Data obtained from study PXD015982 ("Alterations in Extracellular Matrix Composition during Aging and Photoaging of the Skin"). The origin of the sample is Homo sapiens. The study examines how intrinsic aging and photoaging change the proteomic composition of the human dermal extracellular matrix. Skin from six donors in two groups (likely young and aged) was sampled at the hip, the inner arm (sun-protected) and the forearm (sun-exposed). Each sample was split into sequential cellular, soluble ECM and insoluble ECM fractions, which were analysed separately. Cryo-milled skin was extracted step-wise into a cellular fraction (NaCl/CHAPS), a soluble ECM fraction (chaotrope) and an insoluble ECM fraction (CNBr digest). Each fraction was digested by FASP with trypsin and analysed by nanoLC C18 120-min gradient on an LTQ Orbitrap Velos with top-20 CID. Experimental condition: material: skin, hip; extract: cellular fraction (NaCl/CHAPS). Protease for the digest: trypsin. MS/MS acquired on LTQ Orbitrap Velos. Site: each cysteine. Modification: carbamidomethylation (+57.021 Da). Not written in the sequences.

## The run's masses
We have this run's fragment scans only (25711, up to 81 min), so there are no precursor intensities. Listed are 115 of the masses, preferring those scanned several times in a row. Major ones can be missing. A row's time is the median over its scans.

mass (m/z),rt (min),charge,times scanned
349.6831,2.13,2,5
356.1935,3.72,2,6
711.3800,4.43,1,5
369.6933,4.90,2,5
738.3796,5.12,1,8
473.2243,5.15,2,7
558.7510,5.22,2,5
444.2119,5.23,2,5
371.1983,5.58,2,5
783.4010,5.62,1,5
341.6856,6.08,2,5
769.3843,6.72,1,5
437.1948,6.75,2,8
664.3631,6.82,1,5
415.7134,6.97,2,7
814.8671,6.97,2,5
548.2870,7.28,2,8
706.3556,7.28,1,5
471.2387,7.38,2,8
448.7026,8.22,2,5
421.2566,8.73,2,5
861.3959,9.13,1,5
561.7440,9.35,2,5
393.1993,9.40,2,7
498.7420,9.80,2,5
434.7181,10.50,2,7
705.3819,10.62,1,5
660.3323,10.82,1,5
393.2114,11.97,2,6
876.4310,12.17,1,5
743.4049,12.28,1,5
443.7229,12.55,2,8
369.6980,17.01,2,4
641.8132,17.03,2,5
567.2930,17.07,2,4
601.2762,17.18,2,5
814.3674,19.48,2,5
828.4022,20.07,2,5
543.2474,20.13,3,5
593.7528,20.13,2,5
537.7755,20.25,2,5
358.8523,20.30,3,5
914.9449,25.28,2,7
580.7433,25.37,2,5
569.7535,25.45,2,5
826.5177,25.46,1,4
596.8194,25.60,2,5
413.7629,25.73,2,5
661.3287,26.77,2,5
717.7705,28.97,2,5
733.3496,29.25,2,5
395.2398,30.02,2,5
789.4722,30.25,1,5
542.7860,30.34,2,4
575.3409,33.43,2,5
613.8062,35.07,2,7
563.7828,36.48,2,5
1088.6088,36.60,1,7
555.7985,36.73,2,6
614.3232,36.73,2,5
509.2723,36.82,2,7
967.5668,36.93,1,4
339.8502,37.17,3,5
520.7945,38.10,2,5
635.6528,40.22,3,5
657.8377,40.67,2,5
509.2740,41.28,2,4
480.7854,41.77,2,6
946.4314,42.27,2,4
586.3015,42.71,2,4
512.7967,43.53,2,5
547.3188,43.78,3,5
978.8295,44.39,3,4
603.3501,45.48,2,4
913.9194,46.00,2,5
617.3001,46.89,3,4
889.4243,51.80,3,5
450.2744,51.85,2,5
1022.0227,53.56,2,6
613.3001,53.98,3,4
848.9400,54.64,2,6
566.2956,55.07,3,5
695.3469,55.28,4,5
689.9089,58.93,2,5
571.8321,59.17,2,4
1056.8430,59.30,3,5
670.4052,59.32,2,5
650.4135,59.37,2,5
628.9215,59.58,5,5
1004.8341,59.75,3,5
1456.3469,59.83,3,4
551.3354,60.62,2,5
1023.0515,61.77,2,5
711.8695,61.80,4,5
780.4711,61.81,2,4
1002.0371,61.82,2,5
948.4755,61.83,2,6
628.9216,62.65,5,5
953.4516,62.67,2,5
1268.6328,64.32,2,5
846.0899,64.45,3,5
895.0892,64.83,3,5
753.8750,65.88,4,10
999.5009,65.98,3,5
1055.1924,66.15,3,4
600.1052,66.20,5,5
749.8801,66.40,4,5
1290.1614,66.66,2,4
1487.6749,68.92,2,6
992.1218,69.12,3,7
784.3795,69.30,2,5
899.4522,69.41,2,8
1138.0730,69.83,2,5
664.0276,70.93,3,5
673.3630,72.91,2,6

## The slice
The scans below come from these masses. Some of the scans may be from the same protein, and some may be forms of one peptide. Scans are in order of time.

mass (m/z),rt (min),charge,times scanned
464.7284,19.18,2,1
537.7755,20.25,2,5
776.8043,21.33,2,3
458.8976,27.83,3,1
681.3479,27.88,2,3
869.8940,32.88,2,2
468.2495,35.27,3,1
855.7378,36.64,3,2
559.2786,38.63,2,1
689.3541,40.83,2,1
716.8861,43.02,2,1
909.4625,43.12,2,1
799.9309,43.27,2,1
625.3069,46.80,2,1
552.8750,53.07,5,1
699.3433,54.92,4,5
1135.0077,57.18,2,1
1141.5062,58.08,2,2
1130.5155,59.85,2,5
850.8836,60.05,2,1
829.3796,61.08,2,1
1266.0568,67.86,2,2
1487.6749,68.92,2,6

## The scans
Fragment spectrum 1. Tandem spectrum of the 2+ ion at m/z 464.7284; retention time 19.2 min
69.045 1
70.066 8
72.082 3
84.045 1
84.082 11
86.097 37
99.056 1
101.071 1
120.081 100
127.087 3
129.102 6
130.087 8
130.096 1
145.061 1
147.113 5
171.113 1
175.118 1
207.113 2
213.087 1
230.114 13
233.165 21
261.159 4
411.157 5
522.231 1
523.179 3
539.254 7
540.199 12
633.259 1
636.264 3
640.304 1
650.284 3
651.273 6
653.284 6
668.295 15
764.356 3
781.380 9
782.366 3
First choice: FLENEDR[Label:13C(6)] [fairly confident]
Protein: Alpha-1-antitrypsin (SERPINA1, P01009)
Peak assignments: 84.045: imm. E-H2O, 86.097: imm. L/I, 120.081: imm. F, 233.165: a2, 261.159: b2, 522.231: y4-NH3, 539.254: y4, 650.284: y5-H2O, 651.273: y5-NH3, 668.295: y5, 764.356: y6-NH3, 781.380: y6

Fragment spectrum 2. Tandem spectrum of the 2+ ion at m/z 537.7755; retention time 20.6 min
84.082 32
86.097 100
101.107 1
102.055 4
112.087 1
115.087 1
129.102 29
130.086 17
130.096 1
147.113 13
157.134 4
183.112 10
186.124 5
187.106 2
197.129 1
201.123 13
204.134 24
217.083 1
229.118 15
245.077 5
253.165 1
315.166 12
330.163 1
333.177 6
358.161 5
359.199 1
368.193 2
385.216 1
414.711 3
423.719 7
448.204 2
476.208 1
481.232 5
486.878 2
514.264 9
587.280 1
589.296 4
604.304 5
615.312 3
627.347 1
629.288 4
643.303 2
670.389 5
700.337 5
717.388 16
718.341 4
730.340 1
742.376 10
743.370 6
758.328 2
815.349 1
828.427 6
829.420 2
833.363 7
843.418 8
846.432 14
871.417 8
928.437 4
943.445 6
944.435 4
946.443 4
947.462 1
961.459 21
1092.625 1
First choice: LDELRDEGK [confident]
Protein: Albumin (ALB, P02768)
Peak assignments: 84.082: imm. K-NH3, 86.097: imm. L/I, 101.107: imm. K, 102.055: imm. E, 112.087: imm. R-NH3, 129.102: y1-H2O, 130.086: y1-NH3, 147.113: y1, 186.124: y2-H2O, 187.106: y2-NH3, 201.123: a2, 204.134: y2, 217.083: internal DE-CO, 229.118: b2, 245.077: internal DE, 315.166: y3-H2O, 330.163: a3, 333.177: y3, 358.161: b3, 359.199: y6^2, 414.711: y7-H2O^2, 423.719: y7^2, 448.204: y4, 481.232: y8^2, 514.264: internal DELR, 587.280: y5-NH3, 604.304: y5, 627.347: b5, 717.388: y6, 742.376: b6, 828.427: y7-H2O, 843.418: a7, 846.432: y7, 871.417: b7, 928.437: b8, 943.445: y8-H2O, 944.435: y8-NH3, 961.459: y8

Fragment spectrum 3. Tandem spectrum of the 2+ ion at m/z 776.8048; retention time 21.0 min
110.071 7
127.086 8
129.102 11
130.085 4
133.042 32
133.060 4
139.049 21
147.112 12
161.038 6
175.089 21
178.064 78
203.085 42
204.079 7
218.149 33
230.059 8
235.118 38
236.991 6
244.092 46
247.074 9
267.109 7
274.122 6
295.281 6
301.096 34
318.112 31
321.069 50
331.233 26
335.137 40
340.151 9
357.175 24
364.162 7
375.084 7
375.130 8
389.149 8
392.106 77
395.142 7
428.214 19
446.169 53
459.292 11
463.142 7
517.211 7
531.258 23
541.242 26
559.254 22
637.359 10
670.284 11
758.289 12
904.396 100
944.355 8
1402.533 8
First choice: CCAAADPHECYAK [confident]
Protein: Albumin (ALB, P02768)
Peak assignments: 110.071: imm. H, 129.102: y1-H2O, 130.085: y1-NH3, 133.042: a1, 147.112: y1, 218.149: y2, 321.069: b2, 364.162: internal PHE, 392.106: b3, 463.142: b4, 541.242: y4, 670.284: y5, 758.289: internal PHECYA, 904.396: y7

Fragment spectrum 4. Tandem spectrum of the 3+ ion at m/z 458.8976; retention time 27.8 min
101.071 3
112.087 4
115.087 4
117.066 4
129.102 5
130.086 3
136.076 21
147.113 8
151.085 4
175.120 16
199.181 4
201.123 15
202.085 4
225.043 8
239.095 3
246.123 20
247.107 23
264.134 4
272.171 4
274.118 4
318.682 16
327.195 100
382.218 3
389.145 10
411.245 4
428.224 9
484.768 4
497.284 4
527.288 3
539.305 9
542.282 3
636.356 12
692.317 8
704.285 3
First choice: QYDISDPQRPR [confident]
Protein: Methanethiol oxidase (SELENBP1, Q13228)
Peak assignments: 101.071: a1, 112.087: imm. R-NH3, 136.076: imm. Y, 175.120: y1, 201.123: internal IS, 264.134: a2, 272.171: y2, 274.118: b2-H2O, 318.682: y5-NH3^2, 327.195: y5^2, 382.218: internal PQR, 389.145: b3-H2O, 411.245: y3-NH3, 428.224: y7^2, 484.768: y8^2, 539.305: y4-NH3, 542.282: y9^2, 636.356: y5-NH3, 704.285: b6-H2O

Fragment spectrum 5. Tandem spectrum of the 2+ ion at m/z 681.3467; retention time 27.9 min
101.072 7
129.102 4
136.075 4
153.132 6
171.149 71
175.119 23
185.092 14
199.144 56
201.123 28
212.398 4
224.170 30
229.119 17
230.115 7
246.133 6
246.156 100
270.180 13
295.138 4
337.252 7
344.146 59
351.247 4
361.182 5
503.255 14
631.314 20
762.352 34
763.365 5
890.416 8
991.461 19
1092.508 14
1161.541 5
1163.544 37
First choice: VVATTQMQAADAR [confident]
Protein: Aminopeptidase N (ANPEP, P15144)
Peak assignments: 101.072: imm. Q, 171.149: a2, 175.119: y1, 199.144: b2, 230.115: internal TQ, 246.156: y2, 270.180: b3, 361.182: y3, 503.255: y5, 631.314: y6, 762.352: y7, 890.416: y8, 991.461: y9, 1092.508: y10, 1163.544: y11

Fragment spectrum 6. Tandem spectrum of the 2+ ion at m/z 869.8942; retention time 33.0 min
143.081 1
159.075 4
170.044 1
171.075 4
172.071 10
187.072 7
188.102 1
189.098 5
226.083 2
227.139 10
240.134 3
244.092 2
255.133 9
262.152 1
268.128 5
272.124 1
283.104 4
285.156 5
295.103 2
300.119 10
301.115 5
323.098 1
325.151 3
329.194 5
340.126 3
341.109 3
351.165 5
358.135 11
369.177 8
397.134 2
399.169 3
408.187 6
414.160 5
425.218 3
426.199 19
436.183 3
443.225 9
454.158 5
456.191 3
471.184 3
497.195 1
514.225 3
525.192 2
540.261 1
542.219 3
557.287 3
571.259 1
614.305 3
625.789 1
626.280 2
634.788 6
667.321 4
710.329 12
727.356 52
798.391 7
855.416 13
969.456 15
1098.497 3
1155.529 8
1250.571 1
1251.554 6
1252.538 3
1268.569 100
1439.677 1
First choice: GENGLP[Oxidation]GENGAP[Oxidation]GPMGPR [fairly confident]
Protein: Collagen alpha-1(III) chain (COL3A1, P02461)
Peak assignments: 143.081: internal P[Oxidation]G-CO, 159.075: a2, 171.075: internal P[Oxidation]G, 172.071: internal NG, 187.072: b2, 226.083: internal EN-H2O, 227.139: internal LP[Oxidation], 244.092: internal EN, 268.128: internal P[Oxidation]GP, 283.104: b3-H2O, 285.156: internal NGL, 300.119: internal P[Oxidation]GE, 301.115: b3, 329.194: y3, 340.126: b4-H2O, 341.109: b4-NH3, 358.135: b4, 399.169: internal P[Oxidation]GPM, 414.160: internal P[Oxidation]GEN, 456.191: internal P[Oxidation]GPMG, 471.184: internal P[Oxidation]GENG, 540.261: y5-NH3, 542.219: internal P[Oxidation]GENGA, 557.287: y5, 614.305: y6, 625.789: y13-H2O^2, 626.280: y13-NH3^2, 634.788: y13^2, 710.329: y7-NH3, 727.356: y7, 798.391: y8, 855.416: y9, 969.456: y10, 1098.497: y11, 1155.529: y12, 1250.571: y13-H2O, 1251.554: y13-NH3, 1268.569: y13

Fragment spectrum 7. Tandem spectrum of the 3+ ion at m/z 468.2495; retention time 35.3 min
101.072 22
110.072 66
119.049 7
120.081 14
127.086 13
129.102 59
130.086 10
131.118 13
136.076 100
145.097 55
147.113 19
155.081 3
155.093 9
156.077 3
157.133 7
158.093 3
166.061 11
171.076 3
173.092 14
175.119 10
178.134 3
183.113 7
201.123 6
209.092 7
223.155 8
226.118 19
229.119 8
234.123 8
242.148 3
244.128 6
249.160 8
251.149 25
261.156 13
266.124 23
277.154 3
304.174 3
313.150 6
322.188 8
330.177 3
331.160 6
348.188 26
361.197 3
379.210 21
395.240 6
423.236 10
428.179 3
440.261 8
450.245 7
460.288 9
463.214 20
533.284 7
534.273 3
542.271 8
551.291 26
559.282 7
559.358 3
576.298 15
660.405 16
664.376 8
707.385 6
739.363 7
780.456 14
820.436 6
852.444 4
First choice: TAIHQLYLDSNK [confident]
Protein: Prolargin (PRELP, P51888)
Peak assignments: 101.072: imm. Q, 110.072: imm. H, 129.102: y1-H2O, 130.086: y1-NH3, 136.076: imm. Y, 145.097: a2, 147.113: y1, 155.081: b2-H2O, 173.092: b2, 201.123: internal LD-CO, 223.155: internal IH-CO, 229.119: internal LD, 242.148: internal QL, 244.128: y2-NH3, 249.160: internal LY-CO, 251.149: internal IH, 261.156: y2, 266.124: internal HQ, 277.154: internal LY, 322.188: internal AIH, 330.177: y3-H2O, 331.160: y3-NH3, 348.188: y3, 379.210: internal IHQ, 395.240: a4, 423.236: b4, 450.245: internal AIHQ, 463.214: y4, 533.284: b5-H2O, 542.271: internal HQLY, 551.291: b5, 559.282: y9^2, 576.298: y5, 664.376: b6, 739.363: y6, 852.444: y7

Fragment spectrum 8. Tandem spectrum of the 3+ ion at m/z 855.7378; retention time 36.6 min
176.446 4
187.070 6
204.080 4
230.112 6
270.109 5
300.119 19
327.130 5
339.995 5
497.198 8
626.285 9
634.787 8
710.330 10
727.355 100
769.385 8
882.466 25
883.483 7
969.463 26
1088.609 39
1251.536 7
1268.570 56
First choice: GETGAP[Oxidation]GLKGENGLP[Oxidation]GENGAP[Oxidation]GPMGPR [doubtful]
Protein: Collagen alpha-1(III) chain (COL3A1, P02461), if the peptide is right
Peak assignments: 187.070: b2, 230.112: internal TGA, 270.109: b3-H2O, 300.119: internal P[Oxidation]GE, 327.130: b4-H2O, 634.787: y13^2, 710.330: y7-NH3, 727.355: y7, 969.463: y10, 1251.536: y13-NH3, 1268.570: y13

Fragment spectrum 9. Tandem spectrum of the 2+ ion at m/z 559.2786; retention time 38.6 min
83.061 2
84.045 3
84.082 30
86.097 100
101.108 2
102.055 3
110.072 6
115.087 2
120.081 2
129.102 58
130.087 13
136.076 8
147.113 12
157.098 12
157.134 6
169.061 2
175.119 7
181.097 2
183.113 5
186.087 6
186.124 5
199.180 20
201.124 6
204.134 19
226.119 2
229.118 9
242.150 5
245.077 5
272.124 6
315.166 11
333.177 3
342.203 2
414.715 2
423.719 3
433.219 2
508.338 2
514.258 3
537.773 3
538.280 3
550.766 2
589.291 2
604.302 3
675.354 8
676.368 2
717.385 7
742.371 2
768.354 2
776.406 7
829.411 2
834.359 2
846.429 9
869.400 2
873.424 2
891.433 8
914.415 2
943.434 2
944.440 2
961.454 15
Against scan 2, this peptide measures about 43.01 Da heavier. The peaks in common include scan 2's y1, y2, y3, y5, y6, y7, y7^2 and y8. Moved by the same mass: that scan's b2 to 272.124, b7 to 914.415.
First choice: [Carbamyl]-LDELRDEGK [fairly confident]
Protein: Albumin (ALB, P02768)
Peak assignments: 84.045: imm. E-H2O, 84.082: imm. K-NH3, 86.097: imm. L/I, 101.108: imm. K, 102.055: imm. E, 129.102: a1, 130.087: y1-NH3, 147.113: y1, 157.098: b1, 186.124: y2-H2O, 204.134: y2, 245.077: internal DE, 272.124: b2, 315.166: y3-H2O, 333.177: y3, 414.715: y7-H2O^2, 423.719: y7^2, 514.258: b4, 550.766: p-NH3^2, 604.302: y5, 717.385: y6, 768.354: b6-NH3, 829.411: y7-NH3, 846.429: y7, 914.415: b7, 943.434: y8-H2O, 944.440: y8-NH3, 961.454: y8

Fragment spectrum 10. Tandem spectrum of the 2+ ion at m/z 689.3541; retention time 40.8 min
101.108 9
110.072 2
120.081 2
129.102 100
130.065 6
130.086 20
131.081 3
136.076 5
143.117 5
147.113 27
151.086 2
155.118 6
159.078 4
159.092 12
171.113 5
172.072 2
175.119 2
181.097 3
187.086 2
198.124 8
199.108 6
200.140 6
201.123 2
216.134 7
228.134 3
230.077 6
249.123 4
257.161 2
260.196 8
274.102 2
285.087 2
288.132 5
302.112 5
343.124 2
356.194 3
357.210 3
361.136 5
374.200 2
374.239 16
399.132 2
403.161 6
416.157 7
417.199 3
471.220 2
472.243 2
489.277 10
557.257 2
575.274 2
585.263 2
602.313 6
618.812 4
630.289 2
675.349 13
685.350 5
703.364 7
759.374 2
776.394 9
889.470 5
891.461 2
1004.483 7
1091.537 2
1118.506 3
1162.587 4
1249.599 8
First choice: KSASDLTWDNLK [confident]
Protein: Serotransferrin (TF, P02787)
Peak assignments: 101.108: a1, 129.102: y1-H2O, 130.086: y1-NH3, 131.081: internal SA-CO, 147.113: y1, 159.078: internal SA, 159.092: imm. W, 198.124: b2-H2O, 199.108: b2-NH3, 200.140: internal NL-CO, 216.134: b2, 228.134: internal NL, 230.077: internal DN, 260.196: y2, 274.102: internal ASD, 288.132: internal TW, 302.112: internal WD, 356.194: b4-H2O, 357.210: y3-NH3, 361.136: internal SASD, 374.200: b4, 374.239: y3, 403.161: internal TWD, 416.157: internal WDN, 417.199: internal SDLT, 471.220: b5-H2O, 472.243: y4-NH3, 602.313: b6, 675.349: y5, 685.350: b7-H2O, 703.364: b7, 759.374: y6-NH3, 776.394: y6, 889.470: y7, 1004.483: b9, 1091.537: y9, 1118.506: b10, 1162.587: y10, 1249.599: y11

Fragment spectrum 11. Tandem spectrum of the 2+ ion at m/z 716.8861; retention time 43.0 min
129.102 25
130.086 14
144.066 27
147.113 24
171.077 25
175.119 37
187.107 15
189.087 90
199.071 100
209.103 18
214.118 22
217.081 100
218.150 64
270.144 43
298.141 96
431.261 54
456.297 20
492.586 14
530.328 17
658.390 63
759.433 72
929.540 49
First choice: DTVSTGLTGAVNVAK [confident]
Protein: Perilipin-4 (PLIN4, Q96Q06)
Peak assignments: 129.102: y1-H2O, 130.086: y1-NH3, 147.113: y1, 187.107: internal VS, 189.087: a2, 199.071: b2-H2O, 214.118: internal VN, 217.081: b2, 218.150: y2, 298.141: b3-H2O, 431.261: y4, 530.328: y5, 658.390: y7, 759.433: y8, 929.540: y10

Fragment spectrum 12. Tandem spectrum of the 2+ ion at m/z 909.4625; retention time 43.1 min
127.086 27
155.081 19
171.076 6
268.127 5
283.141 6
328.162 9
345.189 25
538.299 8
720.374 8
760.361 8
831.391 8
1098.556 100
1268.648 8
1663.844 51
First choice: GPP[Oxidation]GPQGLPGLAGTAGEP[Oxidation]GR [doubtful]
Protein: Collagen alpha-1(III) chain (COL3A1, P02461), if the peptide is right
Peak assignments: 127.086: a2, 155.081: b2, 171.076: internal P[Oxidation]G, 268.127: b3, 283.141: internal GPQ, 328.162: y3-NH3, 345.189: y3, 720.374: b8, 760.361: y8, 831.391: y9, 1098.556: y12, 1268.648: y14, 1663.844: y18

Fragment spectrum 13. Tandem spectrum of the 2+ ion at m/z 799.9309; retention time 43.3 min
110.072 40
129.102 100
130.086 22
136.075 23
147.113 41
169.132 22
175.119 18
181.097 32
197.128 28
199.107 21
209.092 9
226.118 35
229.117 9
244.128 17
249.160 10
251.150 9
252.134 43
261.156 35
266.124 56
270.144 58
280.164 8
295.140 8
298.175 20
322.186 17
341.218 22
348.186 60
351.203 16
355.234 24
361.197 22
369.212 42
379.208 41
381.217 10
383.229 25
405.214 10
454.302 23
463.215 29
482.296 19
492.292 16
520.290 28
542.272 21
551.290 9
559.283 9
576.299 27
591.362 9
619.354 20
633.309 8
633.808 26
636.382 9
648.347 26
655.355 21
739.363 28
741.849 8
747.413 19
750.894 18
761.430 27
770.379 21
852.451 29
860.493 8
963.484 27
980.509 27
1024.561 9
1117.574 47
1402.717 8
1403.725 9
Against scan 7, this peptide measures about 196.12 Da heavier. Shared peaks include that scan's y1, y2, y3, y4, y5, y6, y7 and y9^2. Shifted by that mass: that scan's b2 to 369.212 (b4 here), b4 to 619.354 (b6 here), b5 to 747.413 (b7 here), b6 to 860.493 (b8 here).
First choice: VPTAIHQLYLDSNK [confident]
Protein: Prolargin (PRELP, P51888)
Peak assignments: 110.072: imm. H, 129.102: y1-H2O, 130.086: y1-NH3, 136.075: imm. Y, 147.113: y1, 169.132: a2, 181.097: internal PT-H2O, 197.128: b2, 199.107: internal PT, 229.117: internal LD, 244.128: y2-NH3, 251.150: internal IH, 252.134: internal PTA-H2O, 261.156: y2, 266.124: internal HQ, 270.144: internal PTA, 280.164: b3-H2O, 298.175: b3, 322.186: internal AIH, 341.218: a4, 348.186: y3, 351.203: b4-H2O, 369.212: b4, 379.208: internal IHQ, 383.229: internal PTAI, 405.214: internal QLY, 454.302: a5, 463.215: y4, 482.296: b5, 492.292: internal IHQL, 520.290: internal PTAIH, 542.272: internal HQLY, 559.283: y9^2, 576.299: y5, 591.362: a6, 619.354: b6, 648.347: internal PTAIHQ, 739.363: y6, 747.413: b7, 852.451: y7, 860.493: b8, 963.484: y8-NH3, 980.509: y8, 1117.574: y9, 1402.717: y12, 1403.725: y12 13C

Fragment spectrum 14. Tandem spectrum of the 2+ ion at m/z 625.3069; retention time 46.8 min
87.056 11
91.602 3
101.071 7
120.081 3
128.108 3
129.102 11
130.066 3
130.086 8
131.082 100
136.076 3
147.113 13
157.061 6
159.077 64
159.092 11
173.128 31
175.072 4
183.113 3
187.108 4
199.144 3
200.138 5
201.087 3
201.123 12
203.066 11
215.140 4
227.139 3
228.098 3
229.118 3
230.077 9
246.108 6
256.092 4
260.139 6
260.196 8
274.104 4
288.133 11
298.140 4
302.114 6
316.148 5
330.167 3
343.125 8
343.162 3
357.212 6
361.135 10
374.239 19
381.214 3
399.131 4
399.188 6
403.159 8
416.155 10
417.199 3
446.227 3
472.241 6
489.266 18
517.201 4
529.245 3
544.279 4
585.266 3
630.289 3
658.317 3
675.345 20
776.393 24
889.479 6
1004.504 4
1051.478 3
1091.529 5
Relative to scan 10, the neutral mass is about 128.09 Da lighter. The peaks in common include scan 10's y1, y2, y3, y5, y6, y7 and y9. Shifted by that mass: that scan's b4 to 246.108 (b3 here).
First choice: SASDLTWDNLK [confident]
Protein: Serotransferrin (TF, P02787)
Peak assignments: 87.056: imm. N, 129.102: y1-H2O, 130.086: y1-NH3, 131.082: a2, 147.113: y1, 159.077: b2, 159.092: imm. W, 175.072: internal SD-CO, 201.123: internal DL-CO, 203.066: internal SD, 215.140: internal LT, 228.098: b3-H2O, 229.118: internal DL, 230.077: internal DN, 246.108: b3, 256.092: internal ASD-H2O, 260.139: internal TW-CO, 260.196: y2, 274.104: internal ASD, 288.133: internal TW, 298.140: internal SDL-H2O, 302.114: internal WD, 316.148: internal SDL, 330.167: internal DLT, 343.125: b4-H2O, 343.162: internal DNL, 357.212: y3-NH3, 361.135: b4, 374.239: y3, 403.159: internal TWD, 416.155: internal WDN, 417.199: internal SDLT, 472.241: y4-NH3, 489.266: y4, 517.201: internal TWDN, 658.317: y5-NH3, 675.345: y5, 776.393: y6, 889.479: y7, 1004.504: y8, 1091.529: y9

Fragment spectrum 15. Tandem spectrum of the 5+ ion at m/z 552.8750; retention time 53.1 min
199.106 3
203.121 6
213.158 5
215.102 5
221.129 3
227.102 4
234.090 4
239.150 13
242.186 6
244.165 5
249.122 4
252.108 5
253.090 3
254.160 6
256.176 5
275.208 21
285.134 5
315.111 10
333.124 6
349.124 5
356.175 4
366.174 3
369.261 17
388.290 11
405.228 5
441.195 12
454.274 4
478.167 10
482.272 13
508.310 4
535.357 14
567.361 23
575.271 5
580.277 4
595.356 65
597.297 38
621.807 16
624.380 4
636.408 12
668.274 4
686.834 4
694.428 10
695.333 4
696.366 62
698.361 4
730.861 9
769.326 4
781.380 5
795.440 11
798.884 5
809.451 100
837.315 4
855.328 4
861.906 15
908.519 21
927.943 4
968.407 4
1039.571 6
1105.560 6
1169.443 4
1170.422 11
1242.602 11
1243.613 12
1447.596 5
First choice: LVRPEVDVMCTAFHD[Dehydrated]NEETFLKK [leaning]; LVRPEVDVMCTAFHDNE[Dehydrated]ETFLKK [doubtful]; LVRPEVDVMCTAFHDNEE[Dehydrated]TFLKK [doubtful]
Same sequence; the site is what is uncertain.
Protein: Albumin (ALB, P02768)
Peak assignments for the first candidate: 199.106: internal PE-CO, 213.158: b2, 215.102: internal VD, 221.129: internal TF-CO, 227.102: internal PE, 242.186: internal LK, 249.122: internal TF, 254.160: internal RP, 256.176: internal VR, 275.208: y2, 285.134: internal FH, 315.111: internal CTA-H2O, 333.124: internal CTA, 349.124: internal HD[Dehydrated]N, 369.261: b3, 388.290: y3, 405.228: b7^2, 441.195: internal PEVD, 478.167: internal HD[Dehydrated]NE, 482.272: internal VRPE, 535.357: y4, 567.361: a5, 595.356: b5, 621.807: y10^2, 636.408: y5, 686.834: y11-NH3^2, 694.428: b6, 695.333: y11^2, 730.861: y12^2, 781.380: y13^2, 809.451: b7, 908.519: b8, 1039.571: b9, 1105.560: y9, 1242.602: y10, 1243.613: y10 13C

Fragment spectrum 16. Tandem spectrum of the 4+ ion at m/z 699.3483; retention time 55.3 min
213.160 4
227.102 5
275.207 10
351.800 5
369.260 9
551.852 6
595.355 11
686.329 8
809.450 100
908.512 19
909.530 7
First choice: LVRPEVDVM[Oxidation]CTAFHDNEETFLKK [fairly confident]
Protein: Albumin (ALB, P02768)
Peak assignments: 213.160: b2, 227.102: internal PE, 275.207: y2, 369.260: b3, 595.355: b5, 809.450: b7, 908.512: b8

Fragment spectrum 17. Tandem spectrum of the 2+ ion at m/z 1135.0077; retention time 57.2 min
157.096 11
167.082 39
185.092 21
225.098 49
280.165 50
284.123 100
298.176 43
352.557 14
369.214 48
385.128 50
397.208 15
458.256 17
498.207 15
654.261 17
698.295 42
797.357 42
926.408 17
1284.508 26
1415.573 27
First choice: SHCIAEVENDEMPADLPSLAA [fairly confident]
Protein: Albumin (ALB, P02768)
Peak assignments: 157.096: internal PS-CO, 167.082: internal PS-H2O, 185.092: internal PS, 225.098: b2, 280.165: internal LPS-H2O, 284.123: internal PAD, 298.176: internal LPS, 369.214: internal PSLA, 385.128: b3, 397.208: internal PADL, 458.256: y5, 498.207: b4, 698.295: b6, 797.357: b7, 926.408: b8, 1284.508: b11, 1415.573: b12

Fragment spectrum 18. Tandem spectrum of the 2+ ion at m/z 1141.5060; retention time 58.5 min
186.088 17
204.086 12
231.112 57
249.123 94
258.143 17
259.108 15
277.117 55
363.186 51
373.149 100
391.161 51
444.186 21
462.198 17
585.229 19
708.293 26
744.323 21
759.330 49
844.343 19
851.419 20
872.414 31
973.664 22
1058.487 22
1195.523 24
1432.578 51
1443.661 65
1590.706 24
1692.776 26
First choice: EFNAETFTFHADICTLSEK plus a sodium ion in place of a proton (+21.982 Da), site not determined [fairly confident]
Protein: Albumin (ALB, P02768)
Peak assignments: 186.088: internal NA, 249.123: a2, 259.108: b2-H2O, 277.117: b2, 373.149: b3-H2O, 391.161: b3, 444.186: b4-H2O, 462.198: b4, 759.330: y6, 872.414: y7, 1058.487: y9, 1195.523: y10, 1443.661: y12, 1590.706: y13

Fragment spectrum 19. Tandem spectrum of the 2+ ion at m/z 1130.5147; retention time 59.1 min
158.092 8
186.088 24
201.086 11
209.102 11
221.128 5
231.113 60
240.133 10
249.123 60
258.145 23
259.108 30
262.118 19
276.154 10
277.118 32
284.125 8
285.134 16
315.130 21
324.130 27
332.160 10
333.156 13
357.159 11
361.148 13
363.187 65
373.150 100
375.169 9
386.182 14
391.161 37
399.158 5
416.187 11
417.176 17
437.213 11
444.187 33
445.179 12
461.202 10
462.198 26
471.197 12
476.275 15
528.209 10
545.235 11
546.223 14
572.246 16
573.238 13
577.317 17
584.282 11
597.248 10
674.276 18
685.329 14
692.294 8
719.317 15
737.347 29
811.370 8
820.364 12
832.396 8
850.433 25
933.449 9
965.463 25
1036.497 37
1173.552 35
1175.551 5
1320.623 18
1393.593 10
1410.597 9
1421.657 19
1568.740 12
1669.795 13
Compared with scan 18, this peptide measures about 21.98 Da lighter. Recurring here: scan 18's b2, b3 and b4. Shifted by that mass: scan 18's y6 to 737.347, y7 to 850.433, y9 to 1036.497, y10 to 1173.552, y12 to 1421.657.
First choice: EFNAETFTFHADICTLSEK [confident]
Protein: Albumin (ALB, P02768)
Peak assignments: 158.092: internal NA-CO, 186.088: internal NA, 201.086: internal AE, 209.102: internal HA, 249.123: a2, 258.145: y2-H2O, 259.108: b2-H2O, 262.118: internal FN, 276.154: y2, 277.118: b2, 285.134: internal FH, 315.130: internal NAE, 324.130: internal HAD, 333.156: internal FNA, 357.159: internal ICT-H2O, 363.187: y3, 373.150: b3-H2O, 375.169: internal ICT, 386.182: internal TFH, 391.161: b3, 437.213: internal HADI, 444.187: b4-H2O, 462.198: b4, 471.197: internal FHAD, 476.275: y4, 573.238: b5-H2O, 577.317: y5, 674.276: b6-H2O, 692.294: b6, 737.347: y6, 850.433: y7, 965.463: y8, 1036.497: y9, 1173.552: y10, 1320.623: y11, 1410.597: b12, 1421.657: y12, 1568.740: y13, 1669.795: y14

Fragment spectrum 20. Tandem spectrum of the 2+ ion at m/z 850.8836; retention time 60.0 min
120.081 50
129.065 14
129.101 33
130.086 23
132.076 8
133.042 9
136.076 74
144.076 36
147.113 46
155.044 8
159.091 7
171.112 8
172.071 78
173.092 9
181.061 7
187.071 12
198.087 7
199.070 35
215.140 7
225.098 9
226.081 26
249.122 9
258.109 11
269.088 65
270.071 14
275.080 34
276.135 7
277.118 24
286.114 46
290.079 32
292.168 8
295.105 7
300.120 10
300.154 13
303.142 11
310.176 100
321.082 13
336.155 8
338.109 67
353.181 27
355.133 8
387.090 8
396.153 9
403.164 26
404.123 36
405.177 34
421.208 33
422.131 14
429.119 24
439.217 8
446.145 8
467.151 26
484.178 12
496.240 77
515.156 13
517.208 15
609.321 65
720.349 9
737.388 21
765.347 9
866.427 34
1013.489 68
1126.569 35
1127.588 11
First choice: [Carbamyl]-QNCELFEQLGEYK [fairly confident]
Protein: Albumin (ALB, P02768)
Peak assignments: 120.081: imm. F, 129.101: y1-H2O, 130.086: y1-NH3, 133.042: imm. C(cam), 136.076: imm. Y, 144.076: a1, 147.113: y1, 171.112: internal LG, 172.071: b1, 187.071: internal GE, 249.122: internal FE-CO, 258.109: internal EQ, 269.088: b2-NH3, 275.080: internal NC, 277.118: internal FE, 286.114: b2, 290.079: internal CE, 300.154: internal LGE, 310.176: y2, 403.164: internal CEL, 404.123: internal NCE, 405.177: internal FEQ, 421.208: y3-H2O, 429.119: b3-NH3, 439.217: y3, 446.145: b3, 496.240: y4, 517.208: internal NCEL, 609.321: y5, 720.349: y6-NH3, 737.388: y6, 765.347: y12^2, 866.427: y7, 1013.489: y8, 1126.569: y9

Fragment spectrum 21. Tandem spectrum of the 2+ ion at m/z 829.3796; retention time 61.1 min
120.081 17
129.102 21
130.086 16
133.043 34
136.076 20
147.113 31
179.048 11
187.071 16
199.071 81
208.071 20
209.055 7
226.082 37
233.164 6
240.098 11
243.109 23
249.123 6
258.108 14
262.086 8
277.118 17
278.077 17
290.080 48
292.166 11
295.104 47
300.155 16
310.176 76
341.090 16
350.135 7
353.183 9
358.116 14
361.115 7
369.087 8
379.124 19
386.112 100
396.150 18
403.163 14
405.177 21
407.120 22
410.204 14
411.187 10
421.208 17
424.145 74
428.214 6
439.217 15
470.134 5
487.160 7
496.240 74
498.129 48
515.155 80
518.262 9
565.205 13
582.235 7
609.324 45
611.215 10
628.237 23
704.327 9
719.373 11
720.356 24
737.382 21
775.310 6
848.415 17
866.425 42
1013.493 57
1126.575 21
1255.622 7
Against scan 20, the neutral mass is about 43.01 Da lighter. Shared peaks include that scan's y2, y3, y4, y5, y6, y7, y8 and y9. Shifted by that mass: scan 20's b2 to 243.109.
First choice: QNCELFEQLGEYK [confident]
Protein: Albumin (ALB, P02768)
Peak assignments: 120.081: imm. F, 129.102: y1-H2O, 130.086: y1-NH3, 133.043: imm. C(cam), 136.076: imm. Y, 147.113: y1, 187.071: internal GE, 226.082: b2-NH3, 240.098: internal EQ-H2O, 243.109: b2, 249.123: internal FE-CO, 258.108: internal EQ, 262.086: internal CE-CO, 277.118: internal FE, 290.080: internal CE, 292.166: y2-H2O, 300.155: internal LGE, 310.176: y2, 350.135: internal GEY, 386.112: b3-NH3, 403.163: internal CEL, 405.177: internal FEQ, 421.208: y3-H2O, 428.214: internal EQLG, 439.217: y3, 496.240: y4, 515.155: b4-NH3, 518.262: internal LFEQ, 609.324: y5, 628.237: b5-NH3, 719.373: y6-H2O, 720.356: y6-NH3, 737.382: y6, 775.310: b6-NH3, 848.415: y7-H2O, 866.425: y7, 1013.493: y8, 1126.575: y9, 1255.622: y10

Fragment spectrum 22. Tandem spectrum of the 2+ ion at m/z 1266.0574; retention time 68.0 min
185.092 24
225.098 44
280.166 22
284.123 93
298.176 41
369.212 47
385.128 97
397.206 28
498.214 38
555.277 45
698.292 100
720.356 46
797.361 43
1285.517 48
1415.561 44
Relative to scan 17, the neutral mass is about 262.10 Da heavier. Recurring here: that scan's b2, b3, b4, b6, b7 and b12. Shifted by that mass: scan 17's y5 to 720.356 (y7 here).
First choice: SHCIAEVENDEMPADLPSLAADF [fairly confident]
Protein: Albumin (ALB, P02768)
Peak assignments: 185.092: internal PS, 225.098: b2, 280.166: internal LPS-H2O, 284.123: internal PAD, 298.176: internal LPS, 369.212: internal PSLA, 385.128: b3, 397.206: internal PADL, 498.214: b4, 555.277: internal PSLAAD, 698.292: b6, 720.356: y7, 797.361: b7, 1415.561: b12

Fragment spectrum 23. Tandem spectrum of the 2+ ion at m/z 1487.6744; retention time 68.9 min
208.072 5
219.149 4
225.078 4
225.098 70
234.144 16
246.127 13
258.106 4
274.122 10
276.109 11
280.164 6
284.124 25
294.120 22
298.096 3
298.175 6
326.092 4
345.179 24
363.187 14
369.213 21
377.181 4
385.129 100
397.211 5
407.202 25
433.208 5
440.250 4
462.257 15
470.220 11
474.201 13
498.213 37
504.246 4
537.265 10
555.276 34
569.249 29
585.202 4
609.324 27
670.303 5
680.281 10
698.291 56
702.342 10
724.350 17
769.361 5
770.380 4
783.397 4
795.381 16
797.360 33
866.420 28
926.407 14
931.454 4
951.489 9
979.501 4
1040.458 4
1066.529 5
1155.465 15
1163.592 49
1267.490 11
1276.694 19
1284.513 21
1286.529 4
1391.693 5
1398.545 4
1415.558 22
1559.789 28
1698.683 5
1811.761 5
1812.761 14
Compared with scan 22, the neutral mass is about 443.23 Da heavier. Shared peaks include that scan's b2, b3, b4, b6, b7 and b12. Shifted by that mass: scan 22's y7 to 1163.592 (y11 here).
First choice: SHCIAEVENDEMPADLPSLAADFVESK [confident]
Protein: Albumin (ALB, P02768)
Peak assignments: 225.098: b2, 234.144: y2, 246.127: internal CI-CO, 258.106: internal AAD, 274.122: internal CI, 280.164: internal LPS-H2O, 284.124: internal PAD, 298.096: internal HC, 298.175: internal LPS, 345.179: y3-H2O, 363.187: y3, 369.213: internal PSLA, 385.129: b3, 397.211: internal PADL, 433.208: internal ADFV, 440.250: internal PSLAA, 462.257: y4, 470.220: a4, 474.201: internal CIAE, 498.213: b4, 555.276: internal PSLAAD, 569.249: b5, 609.324: y5, 680.281: b6-H2O, 698.291: b6, 724.350: y6, 769.361: a7, 795.381: y7, 797.360: b7, 866.420: y8, 926.407: b8, 979.501: y9, 1040.458: b9, 1066.529: y10, 1155.465: b10, 1163.592: y11, 1267.490: b11-NH3, 1276.694: y12, 1284.513: b11, 1391.693: y13, 1398.545: b12-NH3, 1415.558: b12, 1559.789: y15, 1698.683: b15, 1811.761: b16

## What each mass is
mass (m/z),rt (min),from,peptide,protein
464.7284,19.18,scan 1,FLENEDR[Label:13C(6)],SERPINA1
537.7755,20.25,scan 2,LDELRDEGK,ALB
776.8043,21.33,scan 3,CCAAADPHECYAK,ALB
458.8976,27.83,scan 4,QYDISDPQRPR,SELENBP1
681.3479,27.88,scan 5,VVATTQMQAADAR,ANPEP
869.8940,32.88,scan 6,GENGLP[Oxidation]GENGAP[Oxidation]GPMGPR,COL3A1
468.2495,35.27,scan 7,TAIHQLYLDSNK,PRELP
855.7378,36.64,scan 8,GETGAP[Oxidation]GLKGENGLP[Oxidation]GENGAP[Oxidation]GPMGPR (only a guess),"COL3A1, if the peptide is right"
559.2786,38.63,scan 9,[Carbamyl]-LDELRDEGK,ALB
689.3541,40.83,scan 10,KSASDLTWDNLK,TF
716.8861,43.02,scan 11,DTVSTGLTGAVNVAK,PLIN4
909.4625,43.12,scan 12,GPP[Oxidation]GPQGLPGLAGTAGEP[Oxidation]GR (only a guess),"COL3A1, if the peptide is right"
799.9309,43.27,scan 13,VPTAIHQLYLDSNK,PRELP
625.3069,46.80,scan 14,SASDLTWDNLK,TF
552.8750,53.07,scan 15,LVRPEVDVMCTAFHD[Dehydrated]NEETFLKK (site uncertain),ALB
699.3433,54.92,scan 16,LVRPEVDVM[Oxidation]CTAFHDNEETFLKK,ALB
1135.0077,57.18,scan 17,SHCIAEVENDEMPADLPSLAA,ALB
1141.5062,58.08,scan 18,EFNAETFTFHADICTLSEK with a sodium ion in place of a proton (+21.982 Da) (unlocalised),ALB
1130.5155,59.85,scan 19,EFNAETFTFHADICTLSEK,ALB
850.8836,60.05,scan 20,[Carbamyl]-QNCELFEQLGEYK,ALB
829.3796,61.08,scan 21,QNCELFEQLGEYK,ALB
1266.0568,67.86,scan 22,SHCIAEVENDEMPADLPSLAADF,ALB
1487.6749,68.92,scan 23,SHCIAEVENDEMPADLPSLAADFVESK,ALB

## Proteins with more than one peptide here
- Scans 2, 3, 9, 15, 16, 17, 18, 19, 20, 21, 22 and 23: 8 peptides of Albumin (ALB, P02768). These scans cover residues 139-161, 206-214, 311-337, 384-396, 414-426 and 525-543 of its 609 residues.
- Scans 7 and 13: 2 peptides of Prolargin (PRELP, P51888). These scans cover residues 240-253 of its 382 residues.
- Scans 10 and 14: 2 peptides of Serotransferrin (TF, P02787). These scans cover residues 453-464 of its 698 residues.